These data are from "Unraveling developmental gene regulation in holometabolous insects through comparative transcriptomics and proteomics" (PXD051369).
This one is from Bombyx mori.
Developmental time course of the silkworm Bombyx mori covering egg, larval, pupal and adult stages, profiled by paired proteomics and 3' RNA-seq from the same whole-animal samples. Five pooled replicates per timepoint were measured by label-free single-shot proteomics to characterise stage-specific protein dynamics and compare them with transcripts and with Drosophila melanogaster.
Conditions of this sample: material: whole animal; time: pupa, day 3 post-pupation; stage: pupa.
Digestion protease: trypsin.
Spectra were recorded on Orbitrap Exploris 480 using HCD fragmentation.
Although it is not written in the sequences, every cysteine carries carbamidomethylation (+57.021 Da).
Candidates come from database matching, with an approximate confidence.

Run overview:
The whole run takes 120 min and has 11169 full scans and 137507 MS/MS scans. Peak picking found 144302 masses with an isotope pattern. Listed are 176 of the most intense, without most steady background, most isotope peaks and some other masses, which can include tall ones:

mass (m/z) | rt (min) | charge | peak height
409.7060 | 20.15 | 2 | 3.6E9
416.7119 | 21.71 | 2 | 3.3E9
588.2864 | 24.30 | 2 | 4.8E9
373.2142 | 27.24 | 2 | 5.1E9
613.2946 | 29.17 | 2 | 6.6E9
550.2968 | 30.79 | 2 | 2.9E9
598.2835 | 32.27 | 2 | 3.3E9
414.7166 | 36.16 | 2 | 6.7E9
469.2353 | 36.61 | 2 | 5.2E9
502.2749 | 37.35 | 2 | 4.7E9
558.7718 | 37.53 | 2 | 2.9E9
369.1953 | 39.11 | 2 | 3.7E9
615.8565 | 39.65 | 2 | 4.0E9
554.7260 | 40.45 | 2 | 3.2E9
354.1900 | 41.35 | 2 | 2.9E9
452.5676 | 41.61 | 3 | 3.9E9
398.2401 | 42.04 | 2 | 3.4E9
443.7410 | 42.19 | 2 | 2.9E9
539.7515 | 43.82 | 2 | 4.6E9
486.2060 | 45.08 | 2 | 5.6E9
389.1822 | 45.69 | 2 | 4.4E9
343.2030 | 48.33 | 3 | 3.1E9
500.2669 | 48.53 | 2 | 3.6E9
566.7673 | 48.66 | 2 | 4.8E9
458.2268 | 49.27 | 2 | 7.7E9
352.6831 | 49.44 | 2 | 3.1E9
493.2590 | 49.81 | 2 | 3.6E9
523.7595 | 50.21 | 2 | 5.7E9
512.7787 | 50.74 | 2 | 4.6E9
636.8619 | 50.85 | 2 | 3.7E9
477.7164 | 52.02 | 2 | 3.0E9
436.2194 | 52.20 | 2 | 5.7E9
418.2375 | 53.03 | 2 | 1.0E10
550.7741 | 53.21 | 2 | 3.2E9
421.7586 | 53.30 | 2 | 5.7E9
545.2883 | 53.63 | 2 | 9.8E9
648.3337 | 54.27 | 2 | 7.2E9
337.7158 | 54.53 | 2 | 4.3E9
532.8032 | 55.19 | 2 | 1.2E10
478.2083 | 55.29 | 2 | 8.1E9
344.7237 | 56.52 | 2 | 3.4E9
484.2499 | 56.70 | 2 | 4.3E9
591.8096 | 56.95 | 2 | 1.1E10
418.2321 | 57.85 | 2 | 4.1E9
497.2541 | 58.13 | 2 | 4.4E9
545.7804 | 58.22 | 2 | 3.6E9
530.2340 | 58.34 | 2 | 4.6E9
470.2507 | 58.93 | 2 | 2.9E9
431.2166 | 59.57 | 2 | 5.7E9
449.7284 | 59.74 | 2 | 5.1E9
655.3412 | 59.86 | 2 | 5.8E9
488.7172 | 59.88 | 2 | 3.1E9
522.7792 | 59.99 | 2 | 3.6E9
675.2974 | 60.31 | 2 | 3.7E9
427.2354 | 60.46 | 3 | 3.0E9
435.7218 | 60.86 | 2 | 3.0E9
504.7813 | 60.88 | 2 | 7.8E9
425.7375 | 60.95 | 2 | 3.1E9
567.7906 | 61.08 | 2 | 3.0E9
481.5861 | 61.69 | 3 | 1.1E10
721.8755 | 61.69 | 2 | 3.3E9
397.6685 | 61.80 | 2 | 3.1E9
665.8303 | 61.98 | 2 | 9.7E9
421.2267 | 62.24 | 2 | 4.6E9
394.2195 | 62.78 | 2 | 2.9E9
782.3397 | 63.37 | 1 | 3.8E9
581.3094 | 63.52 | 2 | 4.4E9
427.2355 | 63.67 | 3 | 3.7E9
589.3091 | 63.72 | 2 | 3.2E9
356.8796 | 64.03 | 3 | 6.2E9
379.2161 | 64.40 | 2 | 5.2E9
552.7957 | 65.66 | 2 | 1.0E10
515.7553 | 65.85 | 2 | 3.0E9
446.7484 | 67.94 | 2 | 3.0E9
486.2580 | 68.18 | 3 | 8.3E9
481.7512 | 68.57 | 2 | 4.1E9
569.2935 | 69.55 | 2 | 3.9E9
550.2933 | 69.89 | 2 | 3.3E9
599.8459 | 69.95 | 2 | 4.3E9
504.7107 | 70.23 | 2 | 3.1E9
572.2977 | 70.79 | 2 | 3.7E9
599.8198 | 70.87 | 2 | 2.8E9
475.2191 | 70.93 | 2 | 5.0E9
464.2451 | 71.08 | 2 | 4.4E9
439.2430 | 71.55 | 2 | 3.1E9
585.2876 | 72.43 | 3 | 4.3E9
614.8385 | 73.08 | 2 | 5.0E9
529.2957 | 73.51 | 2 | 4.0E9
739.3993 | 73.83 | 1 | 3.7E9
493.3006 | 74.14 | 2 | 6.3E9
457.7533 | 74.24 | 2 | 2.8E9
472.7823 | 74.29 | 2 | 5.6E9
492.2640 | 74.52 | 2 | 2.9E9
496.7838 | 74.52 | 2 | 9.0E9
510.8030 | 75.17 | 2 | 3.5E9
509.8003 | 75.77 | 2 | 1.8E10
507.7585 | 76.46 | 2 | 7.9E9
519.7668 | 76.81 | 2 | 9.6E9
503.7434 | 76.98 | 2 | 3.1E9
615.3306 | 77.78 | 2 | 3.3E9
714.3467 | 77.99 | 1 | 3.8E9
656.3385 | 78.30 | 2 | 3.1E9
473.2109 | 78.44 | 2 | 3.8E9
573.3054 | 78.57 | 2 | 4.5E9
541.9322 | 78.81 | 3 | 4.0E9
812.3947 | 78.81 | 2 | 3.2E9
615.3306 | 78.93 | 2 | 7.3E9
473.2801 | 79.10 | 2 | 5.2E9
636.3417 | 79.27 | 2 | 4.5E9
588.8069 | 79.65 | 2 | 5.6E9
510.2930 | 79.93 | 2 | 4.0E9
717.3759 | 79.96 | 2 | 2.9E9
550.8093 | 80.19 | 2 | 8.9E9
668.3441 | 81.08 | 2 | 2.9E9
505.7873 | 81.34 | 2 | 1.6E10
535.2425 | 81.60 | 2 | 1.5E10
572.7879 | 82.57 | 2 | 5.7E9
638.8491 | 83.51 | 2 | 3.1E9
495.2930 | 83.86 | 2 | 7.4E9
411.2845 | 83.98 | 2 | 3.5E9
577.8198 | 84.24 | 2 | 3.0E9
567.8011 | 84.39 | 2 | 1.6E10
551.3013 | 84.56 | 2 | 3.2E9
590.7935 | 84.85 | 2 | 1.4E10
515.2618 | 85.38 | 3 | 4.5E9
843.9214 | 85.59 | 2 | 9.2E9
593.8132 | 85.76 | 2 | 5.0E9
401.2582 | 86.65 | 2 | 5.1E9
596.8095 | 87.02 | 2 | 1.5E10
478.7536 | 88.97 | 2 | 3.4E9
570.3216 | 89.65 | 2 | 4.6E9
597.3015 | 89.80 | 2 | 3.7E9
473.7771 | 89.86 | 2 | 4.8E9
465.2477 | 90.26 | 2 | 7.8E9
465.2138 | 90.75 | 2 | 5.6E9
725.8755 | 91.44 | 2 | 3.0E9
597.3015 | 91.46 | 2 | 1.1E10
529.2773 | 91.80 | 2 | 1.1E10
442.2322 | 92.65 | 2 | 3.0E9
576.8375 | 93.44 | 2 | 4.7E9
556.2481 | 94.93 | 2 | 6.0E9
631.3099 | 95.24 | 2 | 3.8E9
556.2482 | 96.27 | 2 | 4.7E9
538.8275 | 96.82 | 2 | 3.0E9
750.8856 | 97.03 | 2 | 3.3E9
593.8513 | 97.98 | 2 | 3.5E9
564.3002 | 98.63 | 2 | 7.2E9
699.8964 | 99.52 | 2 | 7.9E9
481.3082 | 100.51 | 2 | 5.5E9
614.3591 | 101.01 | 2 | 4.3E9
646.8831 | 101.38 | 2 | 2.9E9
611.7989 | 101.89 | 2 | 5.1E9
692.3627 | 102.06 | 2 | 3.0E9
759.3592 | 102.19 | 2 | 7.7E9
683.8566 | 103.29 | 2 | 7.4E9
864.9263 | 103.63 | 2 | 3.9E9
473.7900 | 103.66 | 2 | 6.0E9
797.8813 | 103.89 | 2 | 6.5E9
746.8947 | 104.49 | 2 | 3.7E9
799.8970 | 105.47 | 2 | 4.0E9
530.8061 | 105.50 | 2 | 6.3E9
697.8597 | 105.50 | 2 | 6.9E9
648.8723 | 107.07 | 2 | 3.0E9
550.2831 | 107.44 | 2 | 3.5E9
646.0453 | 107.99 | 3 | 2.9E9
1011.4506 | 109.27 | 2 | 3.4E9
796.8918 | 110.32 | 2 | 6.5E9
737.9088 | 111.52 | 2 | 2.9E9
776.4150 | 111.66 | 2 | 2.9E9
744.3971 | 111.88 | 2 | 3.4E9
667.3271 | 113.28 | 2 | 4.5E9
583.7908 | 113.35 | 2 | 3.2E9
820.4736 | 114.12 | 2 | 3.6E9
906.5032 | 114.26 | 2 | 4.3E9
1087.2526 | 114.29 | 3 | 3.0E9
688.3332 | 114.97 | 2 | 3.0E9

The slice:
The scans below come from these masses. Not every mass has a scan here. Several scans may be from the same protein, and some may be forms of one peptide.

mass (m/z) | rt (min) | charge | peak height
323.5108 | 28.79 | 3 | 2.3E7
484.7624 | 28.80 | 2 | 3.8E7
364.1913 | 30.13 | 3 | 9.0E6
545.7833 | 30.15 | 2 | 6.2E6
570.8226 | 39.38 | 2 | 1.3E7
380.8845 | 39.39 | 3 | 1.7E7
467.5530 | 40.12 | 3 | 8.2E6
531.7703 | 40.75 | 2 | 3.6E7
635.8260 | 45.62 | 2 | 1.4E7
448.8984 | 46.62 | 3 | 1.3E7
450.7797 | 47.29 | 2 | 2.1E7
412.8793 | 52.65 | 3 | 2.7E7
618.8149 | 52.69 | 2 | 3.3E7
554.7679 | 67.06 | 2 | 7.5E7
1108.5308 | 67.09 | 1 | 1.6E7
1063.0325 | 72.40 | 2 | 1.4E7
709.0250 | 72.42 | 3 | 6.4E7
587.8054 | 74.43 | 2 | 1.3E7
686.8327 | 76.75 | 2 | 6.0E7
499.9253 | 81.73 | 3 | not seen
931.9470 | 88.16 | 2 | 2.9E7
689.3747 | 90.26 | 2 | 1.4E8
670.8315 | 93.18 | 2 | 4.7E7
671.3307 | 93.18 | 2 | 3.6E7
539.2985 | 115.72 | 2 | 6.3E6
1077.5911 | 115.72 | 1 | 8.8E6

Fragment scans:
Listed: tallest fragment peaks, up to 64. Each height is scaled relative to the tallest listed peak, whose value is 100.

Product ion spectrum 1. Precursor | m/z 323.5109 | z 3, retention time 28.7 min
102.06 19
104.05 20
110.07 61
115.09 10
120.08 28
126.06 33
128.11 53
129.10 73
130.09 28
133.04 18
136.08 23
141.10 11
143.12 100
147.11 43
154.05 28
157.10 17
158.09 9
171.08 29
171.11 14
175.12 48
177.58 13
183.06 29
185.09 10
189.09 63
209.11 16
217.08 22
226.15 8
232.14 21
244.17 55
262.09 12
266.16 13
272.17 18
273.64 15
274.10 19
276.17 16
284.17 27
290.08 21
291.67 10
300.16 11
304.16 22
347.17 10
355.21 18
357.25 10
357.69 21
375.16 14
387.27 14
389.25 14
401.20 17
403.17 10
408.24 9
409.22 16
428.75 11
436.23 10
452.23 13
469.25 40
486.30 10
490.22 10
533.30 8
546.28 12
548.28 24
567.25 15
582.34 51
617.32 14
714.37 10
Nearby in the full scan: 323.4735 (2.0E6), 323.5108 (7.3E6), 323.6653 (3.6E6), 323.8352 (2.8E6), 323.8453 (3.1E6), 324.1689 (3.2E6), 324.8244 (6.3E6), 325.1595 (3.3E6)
Best match: SEGIINAHK
Chance of being right: 0.99
From: Ubiquitin carboxyl-terminal hydrolase (101746072, E5EVW1)
Peak labels: 102.06 -> Imm-E; 110.07 -> Imm-H; 129.10 -> y1-H2O+; 130.09 -> y1-NH3+; 147.11 -> y1+; 189.09 -> a2+; 217.08 -> b2+; 266.16 -> y2-H2O+; 274.10 -> b3+; 284.17 -> y2+; 291.67 -> y5++; 300.16 -> int EGI; 355.21 -> y3+; 436.23 -> int INAH; 452.23 -> y4-NH3+; 469.25 -> y4+; 582.34 -> y5+
Likely interfering peptide: APSPAHSFR (3+, m/z 323.84): 175.12 -> y1+; 409.22 -> y3+; 546.28 -> y4+; 617.32 -> y5+; 714.37 -> y6+

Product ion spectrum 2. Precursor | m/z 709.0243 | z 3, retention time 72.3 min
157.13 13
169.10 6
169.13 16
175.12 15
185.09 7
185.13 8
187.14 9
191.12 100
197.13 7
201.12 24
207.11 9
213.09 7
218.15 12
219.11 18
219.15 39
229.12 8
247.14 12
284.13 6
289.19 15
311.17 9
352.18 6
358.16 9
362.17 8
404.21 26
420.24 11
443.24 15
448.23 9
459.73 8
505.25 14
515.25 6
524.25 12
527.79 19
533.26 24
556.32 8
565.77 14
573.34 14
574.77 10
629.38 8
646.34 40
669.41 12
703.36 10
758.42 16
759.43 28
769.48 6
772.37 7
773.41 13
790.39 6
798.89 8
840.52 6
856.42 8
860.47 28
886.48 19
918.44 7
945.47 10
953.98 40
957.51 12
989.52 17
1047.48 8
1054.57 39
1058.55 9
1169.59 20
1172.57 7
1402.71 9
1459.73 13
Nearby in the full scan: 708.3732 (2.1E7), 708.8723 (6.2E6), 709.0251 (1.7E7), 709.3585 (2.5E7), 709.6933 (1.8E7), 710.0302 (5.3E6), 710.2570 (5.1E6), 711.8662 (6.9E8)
Best match: AFPVNHGPTSQETLLEDAAK
Chance of being right: 0.99
From: Ubiquitin carboxyl-terminal hydrolase (101746072, E5EVW1)
Peak labels: 169.13 -> int PV-CO; 191.12 -> a2+; 197.13 -> int PV; 201.12 -> y2-NH3+; 218.15 -> y2+; 219.11 -> b2+; 311.17 -> int PVN; 358.16 -> int LED; 404.21 -> y4+; 448.23 -> int PVNH; 505.25 -> int PVNHG; 515.25 -> y5-H2O+; 533.26 -> y5+; 646.34 -> y6+; 759.43 -> y7+; 790.39 -> y15-NH3++; 798.89 -> y15++; 860.47 -> y8+; 953.98 -> y18++; 989.52 -> y9+; 1402.71 -> y13+; 1459.73 -> y14+
Likely interfering peptide: FVDPAQENLINR (2+, m/z 708.37): 175.12 -> y1+; 247.14 -> b2+; 362.17 -> b3+; 629.38 -> y5+; 758.42 -> y6+; 886.48 -> y7+; 957.51 -> y8+; 1054.57 -> y9+; 1169.59 -> y10+

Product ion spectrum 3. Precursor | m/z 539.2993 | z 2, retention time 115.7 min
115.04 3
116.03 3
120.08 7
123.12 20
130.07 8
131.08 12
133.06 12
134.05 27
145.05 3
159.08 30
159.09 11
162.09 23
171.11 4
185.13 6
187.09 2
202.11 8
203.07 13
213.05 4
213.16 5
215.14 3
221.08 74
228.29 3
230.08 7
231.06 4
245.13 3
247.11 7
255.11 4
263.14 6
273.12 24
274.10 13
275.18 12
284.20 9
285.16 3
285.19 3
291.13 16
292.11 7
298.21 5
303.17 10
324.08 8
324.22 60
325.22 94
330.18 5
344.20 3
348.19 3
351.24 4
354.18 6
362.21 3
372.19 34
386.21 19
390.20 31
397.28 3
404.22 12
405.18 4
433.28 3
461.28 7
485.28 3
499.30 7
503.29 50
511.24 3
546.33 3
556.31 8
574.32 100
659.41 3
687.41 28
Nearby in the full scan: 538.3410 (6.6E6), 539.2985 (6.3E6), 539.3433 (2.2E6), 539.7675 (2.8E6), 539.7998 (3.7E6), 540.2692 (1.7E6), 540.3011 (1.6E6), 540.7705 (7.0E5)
Best match: (+42.01)-FTVIALVASD
Chance of being right: 0.90
From: Ubiquitin carboxyl-terminal hydrolase (101746072, E5EVW1)
Peak labels: 116.03 -> y1-H2O+; 120.08 -> Imm-F; 131.08 -> int AS-CO; 134.05 -> y1+; 159.08 -> int AS; 162.09 -> a1+; 171.11 -> int VA; 185.13 -> int IA; 203.07 -> y2-H2O+; 213.16 -> int VI; 221.08 -> y2+; 263.14 -> a2+; 273.12 -> b2-H2O+; 274.10 -> y3-H2O+; 284.20 -> int VIA; 291.13 -> b2+; 292.11 -> y3+; 298.21 -> int IAL; 362.21 -> a3+; 372.19 -> b3-H2O+; 390.20 -> b3+; 397.28 -> int VIAL; 485.28 -> b4-H2O+; 503.29 -> b4+; 546.33 -> a5+; 556.31 -> b5-H2O+; 574.32 -> b5+; 659.41 -> a6+; 687.41 -> b6+

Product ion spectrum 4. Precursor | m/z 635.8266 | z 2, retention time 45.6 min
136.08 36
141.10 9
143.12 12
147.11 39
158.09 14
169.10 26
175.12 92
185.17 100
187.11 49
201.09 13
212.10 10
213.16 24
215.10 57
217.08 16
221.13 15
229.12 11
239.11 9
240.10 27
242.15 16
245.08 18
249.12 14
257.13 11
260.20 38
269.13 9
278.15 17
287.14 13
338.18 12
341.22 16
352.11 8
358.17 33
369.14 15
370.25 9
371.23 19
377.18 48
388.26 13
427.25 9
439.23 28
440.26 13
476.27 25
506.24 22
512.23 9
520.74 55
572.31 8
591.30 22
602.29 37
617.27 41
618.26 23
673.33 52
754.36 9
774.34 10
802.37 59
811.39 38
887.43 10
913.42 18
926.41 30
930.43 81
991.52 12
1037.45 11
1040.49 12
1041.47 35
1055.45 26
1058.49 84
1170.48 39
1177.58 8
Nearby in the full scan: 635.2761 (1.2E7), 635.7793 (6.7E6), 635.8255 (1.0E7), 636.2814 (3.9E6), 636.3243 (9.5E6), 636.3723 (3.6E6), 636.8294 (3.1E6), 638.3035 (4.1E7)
Best match: VIQQEAYTYR
Chance of being right: 0.99
From: Eukaryotic translation initiation factor 3 subunit E (eIF3-S6, Q2F5R8)
Peak labels: 136.08 -> Imm-Y; 158.09 -> y1-NH3+; 175.12 -> y1+; 185.17 -> a2+; 201.09 -> int EA; 213.16 -> b2+; 242.15 -> int IQ; 257.13 -> int QQ; 338.18 -> y2+; 341.22 -> b3+; 439.23 -> y3+; 520.74 -> y8-H2O++; 602.29 -> y4+; 673.33 -> y5+; 802.37 -> y6+; 930.43 -> y7+; 1040.49 -> y8-H2O+; 1041.47 -> y8-NH3+; 1058.49 -> y8+

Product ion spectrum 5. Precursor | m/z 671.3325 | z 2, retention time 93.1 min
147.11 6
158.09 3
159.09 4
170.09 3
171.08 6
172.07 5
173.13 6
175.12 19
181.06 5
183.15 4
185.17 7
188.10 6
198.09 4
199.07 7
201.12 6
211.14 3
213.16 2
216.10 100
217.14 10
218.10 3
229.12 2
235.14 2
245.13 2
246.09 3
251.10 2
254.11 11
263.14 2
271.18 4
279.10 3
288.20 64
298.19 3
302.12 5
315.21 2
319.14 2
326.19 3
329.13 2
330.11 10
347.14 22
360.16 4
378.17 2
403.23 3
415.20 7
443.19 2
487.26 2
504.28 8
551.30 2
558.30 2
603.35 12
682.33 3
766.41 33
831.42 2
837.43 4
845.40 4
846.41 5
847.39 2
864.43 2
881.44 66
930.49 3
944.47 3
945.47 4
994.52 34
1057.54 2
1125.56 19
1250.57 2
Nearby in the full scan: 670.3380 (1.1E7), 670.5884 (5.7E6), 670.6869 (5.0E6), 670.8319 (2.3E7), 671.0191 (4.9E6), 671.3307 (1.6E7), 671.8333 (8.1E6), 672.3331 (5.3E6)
Best match: TNMIDYVTDIR with an M+1 precursor
Chance of being right: 0.99
From: Eukaryotic translation initiation factor 3 subunit E (eIF3-S6, Q2F5R8)
Peak labels: 158.09 -> y1-NH3+; 173.13 -> int VT-CO; 175.12 -> y1+; 188.10 -> a2+; 198.09 -> b2-H2O+; 199.07 -> b2-NH3+; 201.12 -> int VT; 216.10 -> b2+; 217.14 -> int MI-CO; 218.10 -> int NM-CO; 229.12 -> int ID; 235.14 -> int YV-CO; 245.13 -> int MI; 246.09 -> int NM; 251.10 -> int DY-CO; 263.14 -> int YV; 271.18 -> y2-NH3+; 279.10 -> int DY; 288.20 -> y2+; 319.14 -> a3+; 329.13 -> b3-H2O+; 330.11 -> b3-NH3+; 347.14 -> b3+; 360.16 -> int MID; 378.17 -> int DYV; 403.23 -> y3+; 487.26 -> y4-NH3+; 504.28 -> y4+; 603.35 -> y5+; 766.41 -> y6+; 881.44 -> y7+; 994.52 -> y8+; 1125.56 -> y9+

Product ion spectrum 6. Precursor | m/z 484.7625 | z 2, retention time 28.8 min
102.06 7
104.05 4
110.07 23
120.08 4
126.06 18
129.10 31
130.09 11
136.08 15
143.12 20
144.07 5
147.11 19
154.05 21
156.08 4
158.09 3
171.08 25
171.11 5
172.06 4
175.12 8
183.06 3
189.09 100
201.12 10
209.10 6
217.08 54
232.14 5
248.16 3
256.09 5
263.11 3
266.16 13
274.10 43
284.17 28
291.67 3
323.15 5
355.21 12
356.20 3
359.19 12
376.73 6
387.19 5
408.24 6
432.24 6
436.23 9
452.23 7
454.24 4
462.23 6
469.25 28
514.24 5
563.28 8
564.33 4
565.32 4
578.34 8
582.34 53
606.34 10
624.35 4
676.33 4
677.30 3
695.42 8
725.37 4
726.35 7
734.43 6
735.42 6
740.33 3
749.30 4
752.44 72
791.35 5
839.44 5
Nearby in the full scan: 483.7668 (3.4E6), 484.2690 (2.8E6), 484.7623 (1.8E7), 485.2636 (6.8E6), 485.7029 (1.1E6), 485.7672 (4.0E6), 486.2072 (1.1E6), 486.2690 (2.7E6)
Same neutral mass as scan 1, in a different charge state and at about the same time. Recurring here: scan 1's b2+, b3+, y1+, y2+, y3+, y4+, y5+ and y5++.
Best match: SEGIINAHK
Chance of being right: 0.99
From: Ubiquitin carboxyl-terminal hydrolase (101746072, E5EVW1)
Peak labels: 102.06 -> Imm-E; 110.07 -> Imm-H; 129.10 -> y1-H2O+; 130.09 -> y1-NH3+; 143.12 -> int GI-CO; 147.11 -> y1+; 171.11 -> int GI; 189.09 -> a2+; 209.10 -> int AH; 217.08 -> b2+; 256.09 -> b3-H2O+; 266.16 -> y2-H2O+; 274.10 -> b3+; 284.17 -> y2+; 291.67 -> y5++; 323.15 -> int NAH; 355.21 -> y3+; 359.19 -> a4+; 376.73 -> y7++; 387.19 -> b4+; 432.24 -> y8-H2O++; 436.23 -> int INAH; 452.23 -> y4-NH3+; 469.25 -> y4+; 565.32 -> y5-NH3+; 582.34 -> y5+; 695.42 -> y6+; 735.42 -> y7-NH3+; 752.44 -> y7+

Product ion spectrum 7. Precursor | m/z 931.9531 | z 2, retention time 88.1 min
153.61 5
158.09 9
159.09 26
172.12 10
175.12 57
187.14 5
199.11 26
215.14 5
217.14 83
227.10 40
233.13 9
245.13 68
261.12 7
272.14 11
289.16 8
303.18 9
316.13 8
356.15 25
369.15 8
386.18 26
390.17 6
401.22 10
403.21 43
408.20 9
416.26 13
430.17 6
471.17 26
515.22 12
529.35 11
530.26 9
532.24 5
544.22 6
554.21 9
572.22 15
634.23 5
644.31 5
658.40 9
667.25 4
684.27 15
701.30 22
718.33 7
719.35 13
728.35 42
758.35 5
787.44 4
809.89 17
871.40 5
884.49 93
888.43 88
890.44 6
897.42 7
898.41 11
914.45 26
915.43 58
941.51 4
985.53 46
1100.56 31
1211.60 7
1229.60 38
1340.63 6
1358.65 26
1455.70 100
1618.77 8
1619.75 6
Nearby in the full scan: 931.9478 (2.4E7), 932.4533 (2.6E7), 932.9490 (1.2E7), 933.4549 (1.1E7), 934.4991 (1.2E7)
Best match: MLYPEEDTPEEIIQR
Chance of being right: 0.90
From: Eukaryotic translation initiation factor 3 subunit E (eIF3-S6, Q2F5R8)
Peak labels: 158.09 -> y1-NH3+; 175.12 -> y1+; 199.11 -> int TP; 217.14 -> a2+; 227.10 -> int PE; 233.13 -> int YP-CO; 245.13 -> b2+; 261.12 -> int YP; 303.18 -> y2+; 356.15 -> int PEE; 408.20 -> b3+; 416.26 -> y3+; 471.17 -> int PEED; 529.35 -> y4+; 572.22 -> int PEEDT; 719.35 -> y12-H2O++; 728.35 -> y12++; 787.44 -> y6+; 809.89 -> y13++; 884.49 -> y7+; 985.53 -> y8+; 1100.56 -> y9+; 1211.60 -> y10-H2O+; 1229.60 -> y10+; 1340.63 -> y11-H2O+; 1358.65 -> y11+; 1455.70 -> y12+; 1618.77 -> y13+

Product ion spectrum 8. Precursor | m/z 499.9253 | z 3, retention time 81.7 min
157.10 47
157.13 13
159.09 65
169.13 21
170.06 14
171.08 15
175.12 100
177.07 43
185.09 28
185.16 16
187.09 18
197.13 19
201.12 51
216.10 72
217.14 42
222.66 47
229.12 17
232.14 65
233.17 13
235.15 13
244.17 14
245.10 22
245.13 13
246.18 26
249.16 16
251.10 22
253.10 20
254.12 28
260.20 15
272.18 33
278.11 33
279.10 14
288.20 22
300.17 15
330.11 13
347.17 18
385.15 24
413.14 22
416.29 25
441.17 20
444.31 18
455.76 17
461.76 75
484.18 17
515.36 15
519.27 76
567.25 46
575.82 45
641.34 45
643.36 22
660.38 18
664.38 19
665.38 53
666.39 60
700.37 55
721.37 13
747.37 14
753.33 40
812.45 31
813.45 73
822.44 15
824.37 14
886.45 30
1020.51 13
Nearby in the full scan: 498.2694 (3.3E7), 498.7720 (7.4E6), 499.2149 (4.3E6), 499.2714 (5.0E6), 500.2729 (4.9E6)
Best match: TNMIDYVTDIRR with an M+1 precursor
Chance of being right: 0.99
From: Eukaryotic translation initiation factor 3 subunit E (eIF3-S6, Q2F5R8)
Peak labels: 175.12 -> y1+; 216.10 -> b2+; 222.66 -> y3++; 444.31 -> y3+; 461.76 -> y7++; 519.27 -> y8++; 575.82 -> y9++; 641.34 -> y10++; 643.36 -> y5-NH3+; 660.38 -> y5+; 1020.51 -> y8-NH3+

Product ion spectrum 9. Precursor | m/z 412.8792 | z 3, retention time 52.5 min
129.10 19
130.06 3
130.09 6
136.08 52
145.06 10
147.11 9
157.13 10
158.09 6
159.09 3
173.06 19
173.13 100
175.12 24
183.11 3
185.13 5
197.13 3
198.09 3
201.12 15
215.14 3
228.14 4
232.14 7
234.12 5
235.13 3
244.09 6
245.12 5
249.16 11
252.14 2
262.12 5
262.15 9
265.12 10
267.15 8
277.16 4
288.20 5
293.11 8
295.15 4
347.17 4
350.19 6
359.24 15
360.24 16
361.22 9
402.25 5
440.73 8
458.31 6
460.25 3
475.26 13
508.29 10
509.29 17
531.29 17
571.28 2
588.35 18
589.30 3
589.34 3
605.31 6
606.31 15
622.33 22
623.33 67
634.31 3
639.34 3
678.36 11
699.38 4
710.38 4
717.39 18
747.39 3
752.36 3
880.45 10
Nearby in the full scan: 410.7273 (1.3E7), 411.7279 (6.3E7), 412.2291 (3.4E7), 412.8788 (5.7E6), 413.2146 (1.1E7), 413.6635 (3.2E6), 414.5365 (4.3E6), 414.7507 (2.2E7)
Best match: DGALYELDGRK
Chance of being right: 0.99
From: Ubiquitin carboxyl-terminal hydrolase (101746072, E5EVW1)
Peak labels: 129.10 -> y1-H2O+; 130.09 -> y1-NH3+; 136.08 -> Imm-Y; 145.06 -> a2+; 147.11 -> y1+; 173.06 -> b2+; 244.09 -> b3+; 350.19 -> y6-H2O++; 360.24 -> y3+; 440.73 -> y7++; 475.26 -> y4+; 588.35 -> y5+; 699.38 -> y6-H2O+; 717.39 -> y6+; 880.45 -> y7+

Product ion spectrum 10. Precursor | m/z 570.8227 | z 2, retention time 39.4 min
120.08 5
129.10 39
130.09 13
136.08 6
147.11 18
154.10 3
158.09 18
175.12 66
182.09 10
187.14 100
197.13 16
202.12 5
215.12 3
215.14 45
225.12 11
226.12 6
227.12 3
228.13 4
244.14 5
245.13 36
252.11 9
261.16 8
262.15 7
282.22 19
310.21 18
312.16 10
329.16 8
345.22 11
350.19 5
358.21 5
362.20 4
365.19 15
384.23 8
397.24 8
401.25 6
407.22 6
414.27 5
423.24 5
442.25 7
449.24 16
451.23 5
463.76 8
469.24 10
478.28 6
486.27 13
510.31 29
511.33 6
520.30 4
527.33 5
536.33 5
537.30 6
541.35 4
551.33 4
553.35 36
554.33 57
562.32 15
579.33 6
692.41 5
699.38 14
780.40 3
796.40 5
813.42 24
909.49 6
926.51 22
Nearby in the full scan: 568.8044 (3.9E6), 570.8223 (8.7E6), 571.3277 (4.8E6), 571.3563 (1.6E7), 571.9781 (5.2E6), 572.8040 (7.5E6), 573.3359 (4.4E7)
Best match: TLINHLSTNK
Chance of being right: 0.99
From: Eukaryotic translation initiation factor 3 subunit E (eIF3-S6, Q2F5R8)
Peak labels: 129.10 -> y1-H2O+; 130.09 -> y1-NH3+; 147.11 -> y1+; 187.14 -> a2+; 197.13 -> b2-H2O+; 215.14 -> b2+; 261.16 -> y2+; 310.21 -> b3-H2O+; 350.19 -> y6++; 362.20 -> y3+; 365.19 -> int INH; 407.22 -> y7++; 449.24 -> y4+; 463.76 -> y8++; 478.28 -> int LINH; 520.30 -> y9++; 551.33 -> a5+; 562.32 -> y5+; 579.33 -> b5+; 692.41 -> b6+; 699.38 -> y6+; 796.40 -> y7-NH3+; 813.42 -> y7+; 909.49 -> y8-NH3+; 926.51 -> y8+

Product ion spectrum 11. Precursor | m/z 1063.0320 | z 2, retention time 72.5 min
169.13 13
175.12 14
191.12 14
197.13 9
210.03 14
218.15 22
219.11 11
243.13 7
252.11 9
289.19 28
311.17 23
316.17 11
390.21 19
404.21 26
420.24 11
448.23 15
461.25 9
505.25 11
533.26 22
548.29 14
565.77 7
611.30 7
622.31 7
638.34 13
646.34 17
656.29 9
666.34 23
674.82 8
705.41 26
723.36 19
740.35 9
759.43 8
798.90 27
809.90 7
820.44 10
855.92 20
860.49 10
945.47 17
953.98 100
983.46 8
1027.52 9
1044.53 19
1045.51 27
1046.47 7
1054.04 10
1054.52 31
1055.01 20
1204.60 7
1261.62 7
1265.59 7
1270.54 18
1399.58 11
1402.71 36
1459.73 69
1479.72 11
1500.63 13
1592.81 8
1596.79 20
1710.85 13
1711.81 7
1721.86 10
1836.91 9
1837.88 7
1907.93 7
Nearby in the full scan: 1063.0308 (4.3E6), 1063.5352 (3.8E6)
The same neutral mass as scan 2, at another charge and at about the same time. Shared peaks include that scan's y4+, y5+, y6+, y7+, y13+, y14+, y15++ and y18++.
Best match: AFPVNHGPTSQETLLEDAAK
Chance of being right: 0.99
From: Ubiquitin carboxyl-terminal hydrolase (101746072, E5EVW1)
Peak labels: 169.13 -> int PV-CO; 191.12 -> a2+; 197.13 -> int PV; 218.15 -> y2+; 219.11 -> b2+; 243.13 -> int LE; 252.11 -> int NH; 289.19 -> y3+; 311.17 -> int PVN; 316.17 -> b3+; 404.21 -> y4+; 448.23 -> int PVNH; 505.25 -> int PVNHG; 533.26 -> y5+; 638.34 -> a6+; 646.34 -> y6+; 666.34 -> b6+; 674.82 -> b13-H2O++; 723.36 -> b7+; 759.43 -> y7+; 798.90 -> y15++; 855.92 -> y16++; 953.98 -> y18++; 1027.52 -> y19++; 1054.04 -> precursor-H2O++; 1054.52 -> precursor-NH3++; 1204.60 -> y11+; 1265.59 -> b12+; 1402.71 -> y13+; 1459.73 -> y14+; 1479.72 -> b14+; 1592.81 -> b15+; 1596.79 -> y15+; 1710.85 -> y16+; 1721.86 -> b16+; 1907.93 -> b18+

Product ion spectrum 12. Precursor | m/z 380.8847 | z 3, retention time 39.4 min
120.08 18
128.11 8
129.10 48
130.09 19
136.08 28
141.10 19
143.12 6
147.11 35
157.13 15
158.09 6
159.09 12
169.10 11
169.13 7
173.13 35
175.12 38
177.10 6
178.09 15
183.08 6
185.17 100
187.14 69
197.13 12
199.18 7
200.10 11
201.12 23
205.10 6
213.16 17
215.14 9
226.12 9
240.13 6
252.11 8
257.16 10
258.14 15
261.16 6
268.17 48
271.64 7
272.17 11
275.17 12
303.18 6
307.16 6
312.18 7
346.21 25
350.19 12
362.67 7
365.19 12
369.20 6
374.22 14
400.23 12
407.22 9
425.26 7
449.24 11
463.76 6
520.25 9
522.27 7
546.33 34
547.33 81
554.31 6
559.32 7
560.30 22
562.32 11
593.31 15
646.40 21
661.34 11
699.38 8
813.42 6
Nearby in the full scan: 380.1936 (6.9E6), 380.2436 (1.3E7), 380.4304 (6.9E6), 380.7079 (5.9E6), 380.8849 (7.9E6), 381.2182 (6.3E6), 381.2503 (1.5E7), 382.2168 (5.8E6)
Same neutral mass as scan 10, in a different charge state and at about the same time. Recurring here: that scan's y2+, y4+, y5+, y6+, y6++, y7+, y7++ and y8++.
Best match: TLINHLSTNK
Chance of being right: 0.99
From: Eukaryotic translation initiation factor 3 subunit E (eIF3-S6, Q2F5R8)
Peak labels: 129.10 -> y1-H2O+; 130.09 -> y1-NH3+; 147.11 -> y1+; 187.14 -> a2+; 197.13 -> b2-H2O+; 215.14 -> b2+; 261.16 -> y2+; 350.19 -> y6++; 407.22 -> y7++; 449.24 -> y4+; 463.76 -> y8++; 562.32 -> y5+; 699.38 -> y6+; 813.42 -> y7+

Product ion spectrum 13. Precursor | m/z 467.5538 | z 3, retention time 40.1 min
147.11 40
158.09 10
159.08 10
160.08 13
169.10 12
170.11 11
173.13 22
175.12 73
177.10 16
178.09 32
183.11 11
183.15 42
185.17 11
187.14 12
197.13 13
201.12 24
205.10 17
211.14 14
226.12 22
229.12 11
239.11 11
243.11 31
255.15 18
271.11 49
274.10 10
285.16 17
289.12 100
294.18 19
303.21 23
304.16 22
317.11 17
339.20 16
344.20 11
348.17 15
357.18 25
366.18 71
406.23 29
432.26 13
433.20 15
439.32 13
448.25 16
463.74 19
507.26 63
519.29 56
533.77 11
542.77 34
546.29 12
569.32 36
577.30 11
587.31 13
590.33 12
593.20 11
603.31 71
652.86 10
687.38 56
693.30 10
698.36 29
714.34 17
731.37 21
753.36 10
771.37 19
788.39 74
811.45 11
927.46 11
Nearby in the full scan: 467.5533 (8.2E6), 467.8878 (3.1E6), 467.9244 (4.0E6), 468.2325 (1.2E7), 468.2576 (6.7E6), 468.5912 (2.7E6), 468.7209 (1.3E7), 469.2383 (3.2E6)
Best match: unknown
A peptide near this m/z would explain some peaks: FGQGLEER (2+, m/z 468.23): 175.12 -> y1+; 205.10 -> b2+; 304.16 -> y2+; 433.20 -> y3+; 546.29 -> y4+; 603.31 -> y5+; 731.37 -> y6+; 788.39 -> y7+

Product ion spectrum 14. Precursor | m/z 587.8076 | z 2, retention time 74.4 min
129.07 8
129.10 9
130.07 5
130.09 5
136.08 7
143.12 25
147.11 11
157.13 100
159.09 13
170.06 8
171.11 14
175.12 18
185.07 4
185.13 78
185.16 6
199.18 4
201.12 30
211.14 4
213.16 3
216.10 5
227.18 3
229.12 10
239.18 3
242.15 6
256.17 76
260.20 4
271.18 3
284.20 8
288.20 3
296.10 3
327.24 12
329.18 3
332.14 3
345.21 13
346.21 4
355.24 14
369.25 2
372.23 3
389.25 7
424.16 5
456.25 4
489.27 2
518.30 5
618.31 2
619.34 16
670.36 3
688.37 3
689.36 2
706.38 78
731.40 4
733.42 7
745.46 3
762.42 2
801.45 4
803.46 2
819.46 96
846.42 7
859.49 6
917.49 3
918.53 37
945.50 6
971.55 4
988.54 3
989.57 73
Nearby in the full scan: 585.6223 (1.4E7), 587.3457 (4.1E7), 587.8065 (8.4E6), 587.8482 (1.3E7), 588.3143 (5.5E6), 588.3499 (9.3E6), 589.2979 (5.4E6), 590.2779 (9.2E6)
Best match: DIVDLEENVK with an M+1 precursor
Chance of being right: 0.75
Peak labels: 129.10 -> y1-H2O+; 130.09 -> y1-NH3+; 147.11 -> y1+; 201.12 -> a2+; 229.12 -> b2+; 489.27 -> y4+; 618.31 -> y5+; 731.40 -> y6+; 846.42 -> y7+; 945.50 -> y8+
Likely interfering peptide: AIAVLSTETIR (2+, m/z 587.35): 175.12 -> y1+; 185.13 -> b2+; 256.17 -> b3+; 288.20 -> y2+; 355.24 -> b4+; 389.25 -> y3+; 518.30 -> y4+; 619.34 -> y5+; 706.38 -> y6+; 819.46 -> y7+; 918.53 -> y8+; 989.57 -> y9+

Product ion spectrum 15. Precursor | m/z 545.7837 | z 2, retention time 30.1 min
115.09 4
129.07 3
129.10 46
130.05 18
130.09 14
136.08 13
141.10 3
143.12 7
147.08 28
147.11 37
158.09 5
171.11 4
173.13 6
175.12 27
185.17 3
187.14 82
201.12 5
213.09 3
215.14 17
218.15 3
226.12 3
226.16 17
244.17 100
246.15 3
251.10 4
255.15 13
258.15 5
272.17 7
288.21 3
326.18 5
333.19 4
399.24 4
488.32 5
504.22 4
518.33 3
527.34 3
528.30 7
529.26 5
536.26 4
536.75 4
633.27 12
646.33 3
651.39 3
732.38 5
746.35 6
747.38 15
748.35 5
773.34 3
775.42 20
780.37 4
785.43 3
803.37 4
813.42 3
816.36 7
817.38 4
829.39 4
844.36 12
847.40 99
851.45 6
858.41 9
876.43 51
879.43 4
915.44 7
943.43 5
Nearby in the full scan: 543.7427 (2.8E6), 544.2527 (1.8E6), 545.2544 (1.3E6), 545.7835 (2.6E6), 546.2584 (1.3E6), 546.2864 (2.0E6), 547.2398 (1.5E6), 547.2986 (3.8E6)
Best match: TIETMRDPK
Chance of being right: 0.99
From: Eukaryotic translation initiation factor 3 subunit E (eIF3-S6, Q2F5R8)
Peak labels: 129.10 -> y1-H2O+; 130.09 -> y1-NH3+; 147.11 -> y1+; 187.14 -> a2+; 213.09 -> int DP; 215.14 -> b2+; 226.16 -> y2-H2O+; 244.17 -> y2+; 646.33 -> y5+; 732.38 -> b6+; 747.38 -> y6+; 829.39 -> b7-H2O+; 847.40 -> b7+; 858.41 -> y7-H2O+; 876.43 -> y7+

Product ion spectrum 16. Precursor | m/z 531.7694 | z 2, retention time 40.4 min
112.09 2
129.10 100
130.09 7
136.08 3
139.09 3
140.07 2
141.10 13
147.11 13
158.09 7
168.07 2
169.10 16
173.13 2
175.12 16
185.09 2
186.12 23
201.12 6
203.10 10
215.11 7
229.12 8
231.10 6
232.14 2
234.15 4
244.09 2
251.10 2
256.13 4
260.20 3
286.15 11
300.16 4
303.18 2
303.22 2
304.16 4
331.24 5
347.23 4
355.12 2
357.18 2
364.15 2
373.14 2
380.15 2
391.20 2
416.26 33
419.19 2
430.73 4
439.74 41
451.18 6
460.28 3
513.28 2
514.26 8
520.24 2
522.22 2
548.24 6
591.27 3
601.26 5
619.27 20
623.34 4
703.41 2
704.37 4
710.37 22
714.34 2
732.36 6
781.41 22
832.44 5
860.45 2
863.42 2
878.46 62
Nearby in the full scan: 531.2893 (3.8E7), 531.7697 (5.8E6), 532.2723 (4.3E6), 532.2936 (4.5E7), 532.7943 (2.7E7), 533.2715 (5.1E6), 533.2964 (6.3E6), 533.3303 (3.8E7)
Best match: TEENEILSK
Chance of being right: 0.90
From: Ubiquitin carboxyl-terminal hydrolase (101746072, E5EVW1)
Peak labels: 129.10 -> y1-H2O+; 130.09 -> y1-NH3+; 147.11 -> y1+; 203.10 -> a2+; 231.10 -> b2+; 234.15 -> y2+; 347.23 -> y3+; 703.41 -> y6+; 832.44 -> y7+

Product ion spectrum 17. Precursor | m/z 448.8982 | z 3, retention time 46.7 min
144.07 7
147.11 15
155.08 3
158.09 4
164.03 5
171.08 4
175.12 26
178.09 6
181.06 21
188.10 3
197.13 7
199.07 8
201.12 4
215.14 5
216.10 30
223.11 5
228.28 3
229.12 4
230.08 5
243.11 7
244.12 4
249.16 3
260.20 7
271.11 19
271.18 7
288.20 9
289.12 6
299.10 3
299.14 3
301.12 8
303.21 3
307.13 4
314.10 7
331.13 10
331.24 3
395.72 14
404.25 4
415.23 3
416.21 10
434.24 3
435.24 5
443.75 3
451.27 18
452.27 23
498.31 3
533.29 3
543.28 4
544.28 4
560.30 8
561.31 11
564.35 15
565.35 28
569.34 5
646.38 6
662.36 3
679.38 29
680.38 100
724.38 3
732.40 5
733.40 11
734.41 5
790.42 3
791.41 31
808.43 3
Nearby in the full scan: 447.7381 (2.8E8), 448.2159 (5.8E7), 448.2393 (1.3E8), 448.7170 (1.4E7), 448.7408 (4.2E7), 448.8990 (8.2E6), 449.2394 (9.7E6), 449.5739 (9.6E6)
Best match: ELESGPYATHLK
Chance of being right: 0.90
From: PCI domain-containing protein (101746178, A0A8R1WFJ0)
Peak labels: 147.11 -> y1+; 215.14 -> a2+; 260.20 -> y2+; 415.23 -> y7++; 443.75 -> y8++; 498.31 -> y4+; 569.34 -> y5+; 732.40 -> y6+

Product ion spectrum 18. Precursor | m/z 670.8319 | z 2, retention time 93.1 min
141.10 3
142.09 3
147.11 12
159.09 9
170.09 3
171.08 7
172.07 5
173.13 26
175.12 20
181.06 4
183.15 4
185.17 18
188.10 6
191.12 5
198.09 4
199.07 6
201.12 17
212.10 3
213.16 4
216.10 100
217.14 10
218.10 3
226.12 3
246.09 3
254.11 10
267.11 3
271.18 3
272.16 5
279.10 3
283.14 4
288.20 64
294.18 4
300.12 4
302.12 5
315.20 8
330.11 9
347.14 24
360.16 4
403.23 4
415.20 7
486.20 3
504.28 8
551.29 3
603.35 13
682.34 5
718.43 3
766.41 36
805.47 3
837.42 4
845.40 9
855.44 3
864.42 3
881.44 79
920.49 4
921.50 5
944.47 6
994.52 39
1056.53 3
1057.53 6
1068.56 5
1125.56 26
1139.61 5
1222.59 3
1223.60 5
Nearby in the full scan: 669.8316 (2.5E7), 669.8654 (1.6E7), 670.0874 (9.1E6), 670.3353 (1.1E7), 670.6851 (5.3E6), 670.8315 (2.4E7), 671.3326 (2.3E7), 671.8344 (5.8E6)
Best match: TNMIDYVTDIR
Chance of being right: 0.99
From: Eukaryotic translation initiation factor 3 subunit E (eIF3-S6, Q2F5R8)
Peak labels: 173.13 -> int VT-CO; 175.12 -> y1+; 188.10 -> a2+; 198.09 -> b2-H2O+; 199.07 -> b2-NH3+; 201.12 -> int VT; 216.10 -> b2+; 218.10 -> int NM-CO; 246.09 -> int NM; 271.18 -> y2-NH3+; 279.10 -> int DY; 288.20 -> y2+; 330.11 -> b3-NH3+; 347.14 -> b3+; 360.16 -> int MID; 403.23 -> y3+; 504.28 -> y4+; 603.35 -> y5+; 766.41 -> y6+; 864.42 -> y7-NH3+; 881.44 -> y7+; 994.52 -> y8+; 1125.56 -> y9+

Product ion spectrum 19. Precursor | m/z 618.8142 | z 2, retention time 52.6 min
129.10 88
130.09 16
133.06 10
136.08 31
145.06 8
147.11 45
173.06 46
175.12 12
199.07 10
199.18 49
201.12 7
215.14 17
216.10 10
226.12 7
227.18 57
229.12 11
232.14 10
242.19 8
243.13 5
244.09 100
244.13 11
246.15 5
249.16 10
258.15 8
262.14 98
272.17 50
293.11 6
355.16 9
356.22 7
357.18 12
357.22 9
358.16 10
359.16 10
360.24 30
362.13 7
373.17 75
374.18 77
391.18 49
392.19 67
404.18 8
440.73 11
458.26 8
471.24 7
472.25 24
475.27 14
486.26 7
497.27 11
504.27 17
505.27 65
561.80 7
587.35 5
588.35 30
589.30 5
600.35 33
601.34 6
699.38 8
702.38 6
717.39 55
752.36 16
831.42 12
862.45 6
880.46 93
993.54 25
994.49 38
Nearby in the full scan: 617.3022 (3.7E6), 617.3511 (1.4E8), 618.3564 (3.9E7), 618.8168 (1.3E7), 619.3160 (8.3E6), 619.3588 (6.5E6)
The same neutral mass as scan 9, at another charge and at about the same time. Recurring here: scan 9's b3+, y1+, y3+, y4+, y5+, y6+, y7+ and y7++.
Best match: DGALYELDGRK
Chance of being right: 0.99
From: Ubiquitin carboxyl-terminal hydrolase (101746072, E5EVW1)
Peak labels: 129.10 -> y1-H2O+; 130.09 -> y1-NH3+; 136.08 -> Imm-Y; 145.06 -> a2+; 147.11 -> y1+; 173.06 -> b2+; 216.10 -> a3+; 244.09 -> b3+; 357.18 -> b4+; 358.16 -> int ELD; 360.24 -> y3+; 440.73 -> y7++; 475.27 -> y4+; 497.27 -> y8++; 588.35 -> y5+; 699.38 -> y6-H2O+; 717.39 -> y6+; 862.45 -> y7-H2O+; 880.46 -> y7+; 993.54 -> y8+

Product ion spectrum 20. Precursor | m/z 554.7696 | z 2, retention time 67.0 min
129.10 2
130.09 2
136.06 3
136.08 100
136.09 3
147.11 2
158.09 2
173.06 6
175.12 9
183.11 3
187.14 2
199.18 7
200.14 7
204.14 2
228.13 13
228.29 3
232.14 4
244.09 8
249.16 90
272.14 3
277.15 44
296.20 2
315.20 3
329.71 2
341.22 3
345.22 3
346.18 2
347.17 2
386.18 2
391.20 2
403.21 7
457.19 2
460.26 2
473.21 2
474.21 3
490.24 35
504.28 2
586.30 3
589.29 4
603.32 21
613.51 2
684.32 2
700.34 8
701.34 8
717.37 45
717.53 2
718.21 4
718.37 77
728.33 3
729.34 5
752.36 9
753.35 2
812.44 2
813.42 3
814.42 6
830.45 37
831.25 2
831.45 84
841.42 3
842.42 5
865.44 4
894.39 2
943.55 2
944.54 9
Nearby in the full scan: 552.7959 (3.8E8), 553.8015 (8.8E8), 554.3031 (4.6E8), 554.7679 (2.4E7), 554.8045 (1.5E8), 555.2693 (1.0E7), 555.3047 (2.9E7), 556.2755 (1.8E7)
Compared with scan 19, this peptide measures about 128.09 Da lighter. Recurring here: scan 19's b2+ and b3+. Shifted by that mass: that scan's y4+ to 347.17 (y3+ here), y6+ to 589.29 (y5+ here), y7+ to 752.36 (y6+ here), y8+ to 865.44 (y7+ here).
Best match: DGALYELDGR
Chance of being right: 0.98
From: Ubiquitin carboxyl-terminal hydrolase (101746072, E5EVW1)
Peak labels: 136.08 -> Imm-Y; 158.09 -> y1-NH3+; 173.06 -> b2+; 175.12 -> y1+; 232.14 -> y2+; 244.09 -> b3+; 347.17 -> y3+; 589.29 -> y5+; 752.36 -> y6+; 865.44 -> y7+

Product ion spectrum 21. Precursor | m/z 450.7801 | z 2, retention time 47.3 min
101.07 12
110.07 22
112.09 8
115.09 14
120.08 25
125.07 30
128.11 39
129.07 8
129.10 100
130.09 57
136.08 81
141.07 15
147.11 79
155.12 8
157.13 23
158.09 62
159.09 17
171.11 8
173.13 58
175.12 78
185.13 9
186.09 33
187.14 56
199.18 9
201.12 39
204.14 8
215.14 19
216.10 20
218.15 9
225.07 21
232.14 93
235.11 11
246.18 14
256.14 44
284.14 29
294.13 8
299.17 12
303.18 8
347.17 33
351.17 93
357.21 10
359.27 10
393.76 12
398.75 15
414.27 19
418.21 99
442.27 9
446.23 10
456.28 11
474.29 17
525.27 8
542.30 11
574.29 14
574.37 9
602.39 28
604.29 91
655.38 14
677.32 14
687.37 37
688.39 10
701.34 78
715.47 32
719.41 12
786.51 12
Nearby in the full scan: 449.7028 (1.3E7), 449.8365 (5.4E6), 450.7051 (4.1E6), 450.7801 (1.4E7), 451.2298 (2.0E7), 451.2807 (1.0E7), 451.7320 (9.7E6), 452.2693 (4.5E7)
Best match: NALKDLVK
Chance of being right: 0.99
From: Eukaryotic translation initiation factor 3 subunit E (eIF3-S6, Q2F5R8)
Peak labels: 129.10 -> y1-H2O+; 130.09 -> y1-NH3+; 147.11 -> y1+; 158.09 -> a2+; 186.09 -> b2+; 246.18 -> y2+; 299.17 -> b3+; 357.21 -> int LKD; 359.27 -> y3+; 393.76 -> y7++; 442.27 -> precursor-NH3++; 456.28 -> y4-H2O+; 474.29 -> y4+; 525.27 -> b5-NH3+; 542.30 -> b5+; 602.39 -> y5+; 655.38 -> b6+; 715.47 -> y6+; 786.51 -> y7+

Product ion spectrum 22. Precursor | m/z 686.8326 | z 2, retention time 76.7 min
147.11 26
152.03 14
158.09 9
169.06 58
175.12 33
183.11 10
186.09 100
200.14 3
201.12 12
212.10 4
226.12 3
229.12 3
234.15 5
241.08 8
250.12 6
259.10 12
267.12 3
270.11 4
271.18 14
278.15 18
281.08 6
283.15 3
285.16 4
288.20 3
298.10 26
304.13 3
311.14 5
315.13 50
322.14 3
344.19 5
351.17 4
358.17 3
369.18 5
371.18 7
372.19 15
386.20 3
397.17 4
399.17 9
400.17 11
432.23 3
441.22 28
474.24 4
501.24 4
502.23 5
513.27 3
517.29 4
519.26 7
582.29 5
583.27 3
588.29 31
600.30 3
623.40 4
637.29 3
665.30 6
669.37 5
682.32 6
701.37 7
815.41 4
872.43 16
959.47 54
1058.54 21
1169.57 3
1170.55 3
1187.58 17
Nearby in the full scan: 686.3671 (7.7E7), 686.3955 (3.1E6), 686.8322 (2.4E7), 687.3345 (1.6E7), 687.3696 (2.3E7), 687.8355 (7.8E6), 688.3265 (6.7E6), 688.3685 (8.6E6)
Best match: GQEVSGNIFYMK
Chance of being right: 0.99
From: Ubiquitin carboxyl-terminal hydrolase (101746072, E5EVW1)
Peak labels: 147.11 -> y1+; 158.09 -> a2+; 169.06 -> b2-NH3+; 186.09 -> b2+; 201.12 -> int EV-CO; 229.12 -> int EV; 259.10 -> int SGN; 278.15 -> y2+; 285.16 -> int GNI; 298.10 -> b3-NH3+; 315.13 -> b3+; 358.17 -> int VSGN; 397.17 -> b4-NH3+; 432.23 -> int GNIF; 441.22 -> y3+; 588.29 -> y4+; 701.37 -> y5+; 815.41 -> y6+; 872.43 -> y7+; 959.47 -> y8+; 1058.54 -> y9+; 1169.57 -> y10-H2O+; 1170.55 -> y10-NH3+; 1187.58 -> y10+

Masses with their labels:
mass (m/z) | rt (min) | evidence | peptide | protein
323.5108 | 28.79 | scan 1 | SEGIINAHK | Ubiquitin carboxyl-terminal hydrolase (E5EVW1)
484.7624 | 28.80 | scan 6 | SEGIINAHK | Ubiquitin carboxyl-terminal hydrolase (E5EVW1)
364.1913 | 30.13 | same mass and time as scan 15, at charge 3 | TIETMRDPK | eIF3-S6
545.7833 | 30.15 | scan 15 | TIETMRDPK | eIF3-S6
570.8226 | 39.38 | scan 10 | TLINHLSTNK | eIF3-S6
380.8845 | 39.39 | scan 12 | TLINHLSTNK | eIF3-S6
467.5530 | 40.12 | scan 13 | unknown | -
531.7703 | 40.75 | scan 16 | TEENEILSK | Ubiquitin carboxyl-terminal hydrolase (E5EVW1)
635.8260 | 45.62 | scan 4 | VIQQEAYTYR | eIF3-S6
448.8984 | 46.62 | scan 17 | ELESGPYATHLK | PCI domain-containing protein (A0A8R1WFJ0)
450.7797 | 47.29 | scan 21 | NALKDLVK | eIF3-S6
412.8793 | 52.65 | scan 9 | DGALYELDGRK | Ubiquitin carboxyl-terminal hydrolase (E5EVW1)
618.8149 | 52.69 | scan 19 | DGALYELDGRK | Ubiquitin carboxyl-terminal hydrolase (E5EVW1)
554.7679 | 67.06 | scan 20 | DGALYELDGR | Ubiquitin carboxyl-terminal hydrolase (E5EVW1)
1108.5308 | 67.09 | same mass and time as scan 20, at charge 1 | DGALYELDGR | Ubiquitin carboxyl-terminal hydrolase (E5EVW1)
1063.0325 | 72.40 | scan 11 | AFPVNHGPTSQETLLEDAAK | Ubiquitin carboxyl-terminal hydrolase (E5EVW1)
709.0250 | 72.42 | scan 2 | AFPVNHGPTSQETLLEDAAK | Ubiquitin carboxyl-terminal hydrolase (E5EVW1)
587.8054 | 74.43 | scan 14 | DIVDLEENVK with an M+1 precursor (uncertain) | -
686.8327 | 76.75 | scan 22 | GQEVSGNIFYMK | Ubiquitin carboxyl-terminal hydrolase (E5EVW1)
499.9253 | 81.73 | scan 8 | TNMIDYVTDIRR with an M+1 precursor | eIF3-S6
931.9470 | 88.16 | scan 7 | MLYPEEDTPEEIIQR | eIF3-S6
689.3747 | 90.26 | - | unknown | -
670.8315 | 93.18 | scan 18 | TNMIDYVTDIR | eIF3-S6
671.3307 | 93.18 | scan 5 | TNMIDYVTDIR with an M+1 precursor | eIF3-S6
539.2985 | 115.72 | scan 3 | (+42.01)-FTVIALVASD | Ubiquitin carboxyl-terminal hydrolase (E5EVW1)
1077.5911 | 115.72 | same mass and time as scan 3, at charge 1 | (+42.01)-FTVIALVASD | Ubiquitin carboxyl-terminal hydrolase (E5EVW1)

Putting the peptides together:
- Scans 1, 2, 3, 6, 9, 11, 16, 19, 20 and 22: 7 peptides of Ubiquitin carboxyl-terminal hydrolase (101746072, E5EVW1). These scans cover residues 68-88, 140-148, 176-206 and 221-230 of its 230 residues.
- Scans 4, 5, 7, 8, 10, 12, 15, 18 and 21: 7 peptides of Eukaryotic translation initiation factor 3 subunit E (eIF3-S6, Q2F5R8). These scans cover residues 50-76, 106-124 and 277-294 of its 445 residues.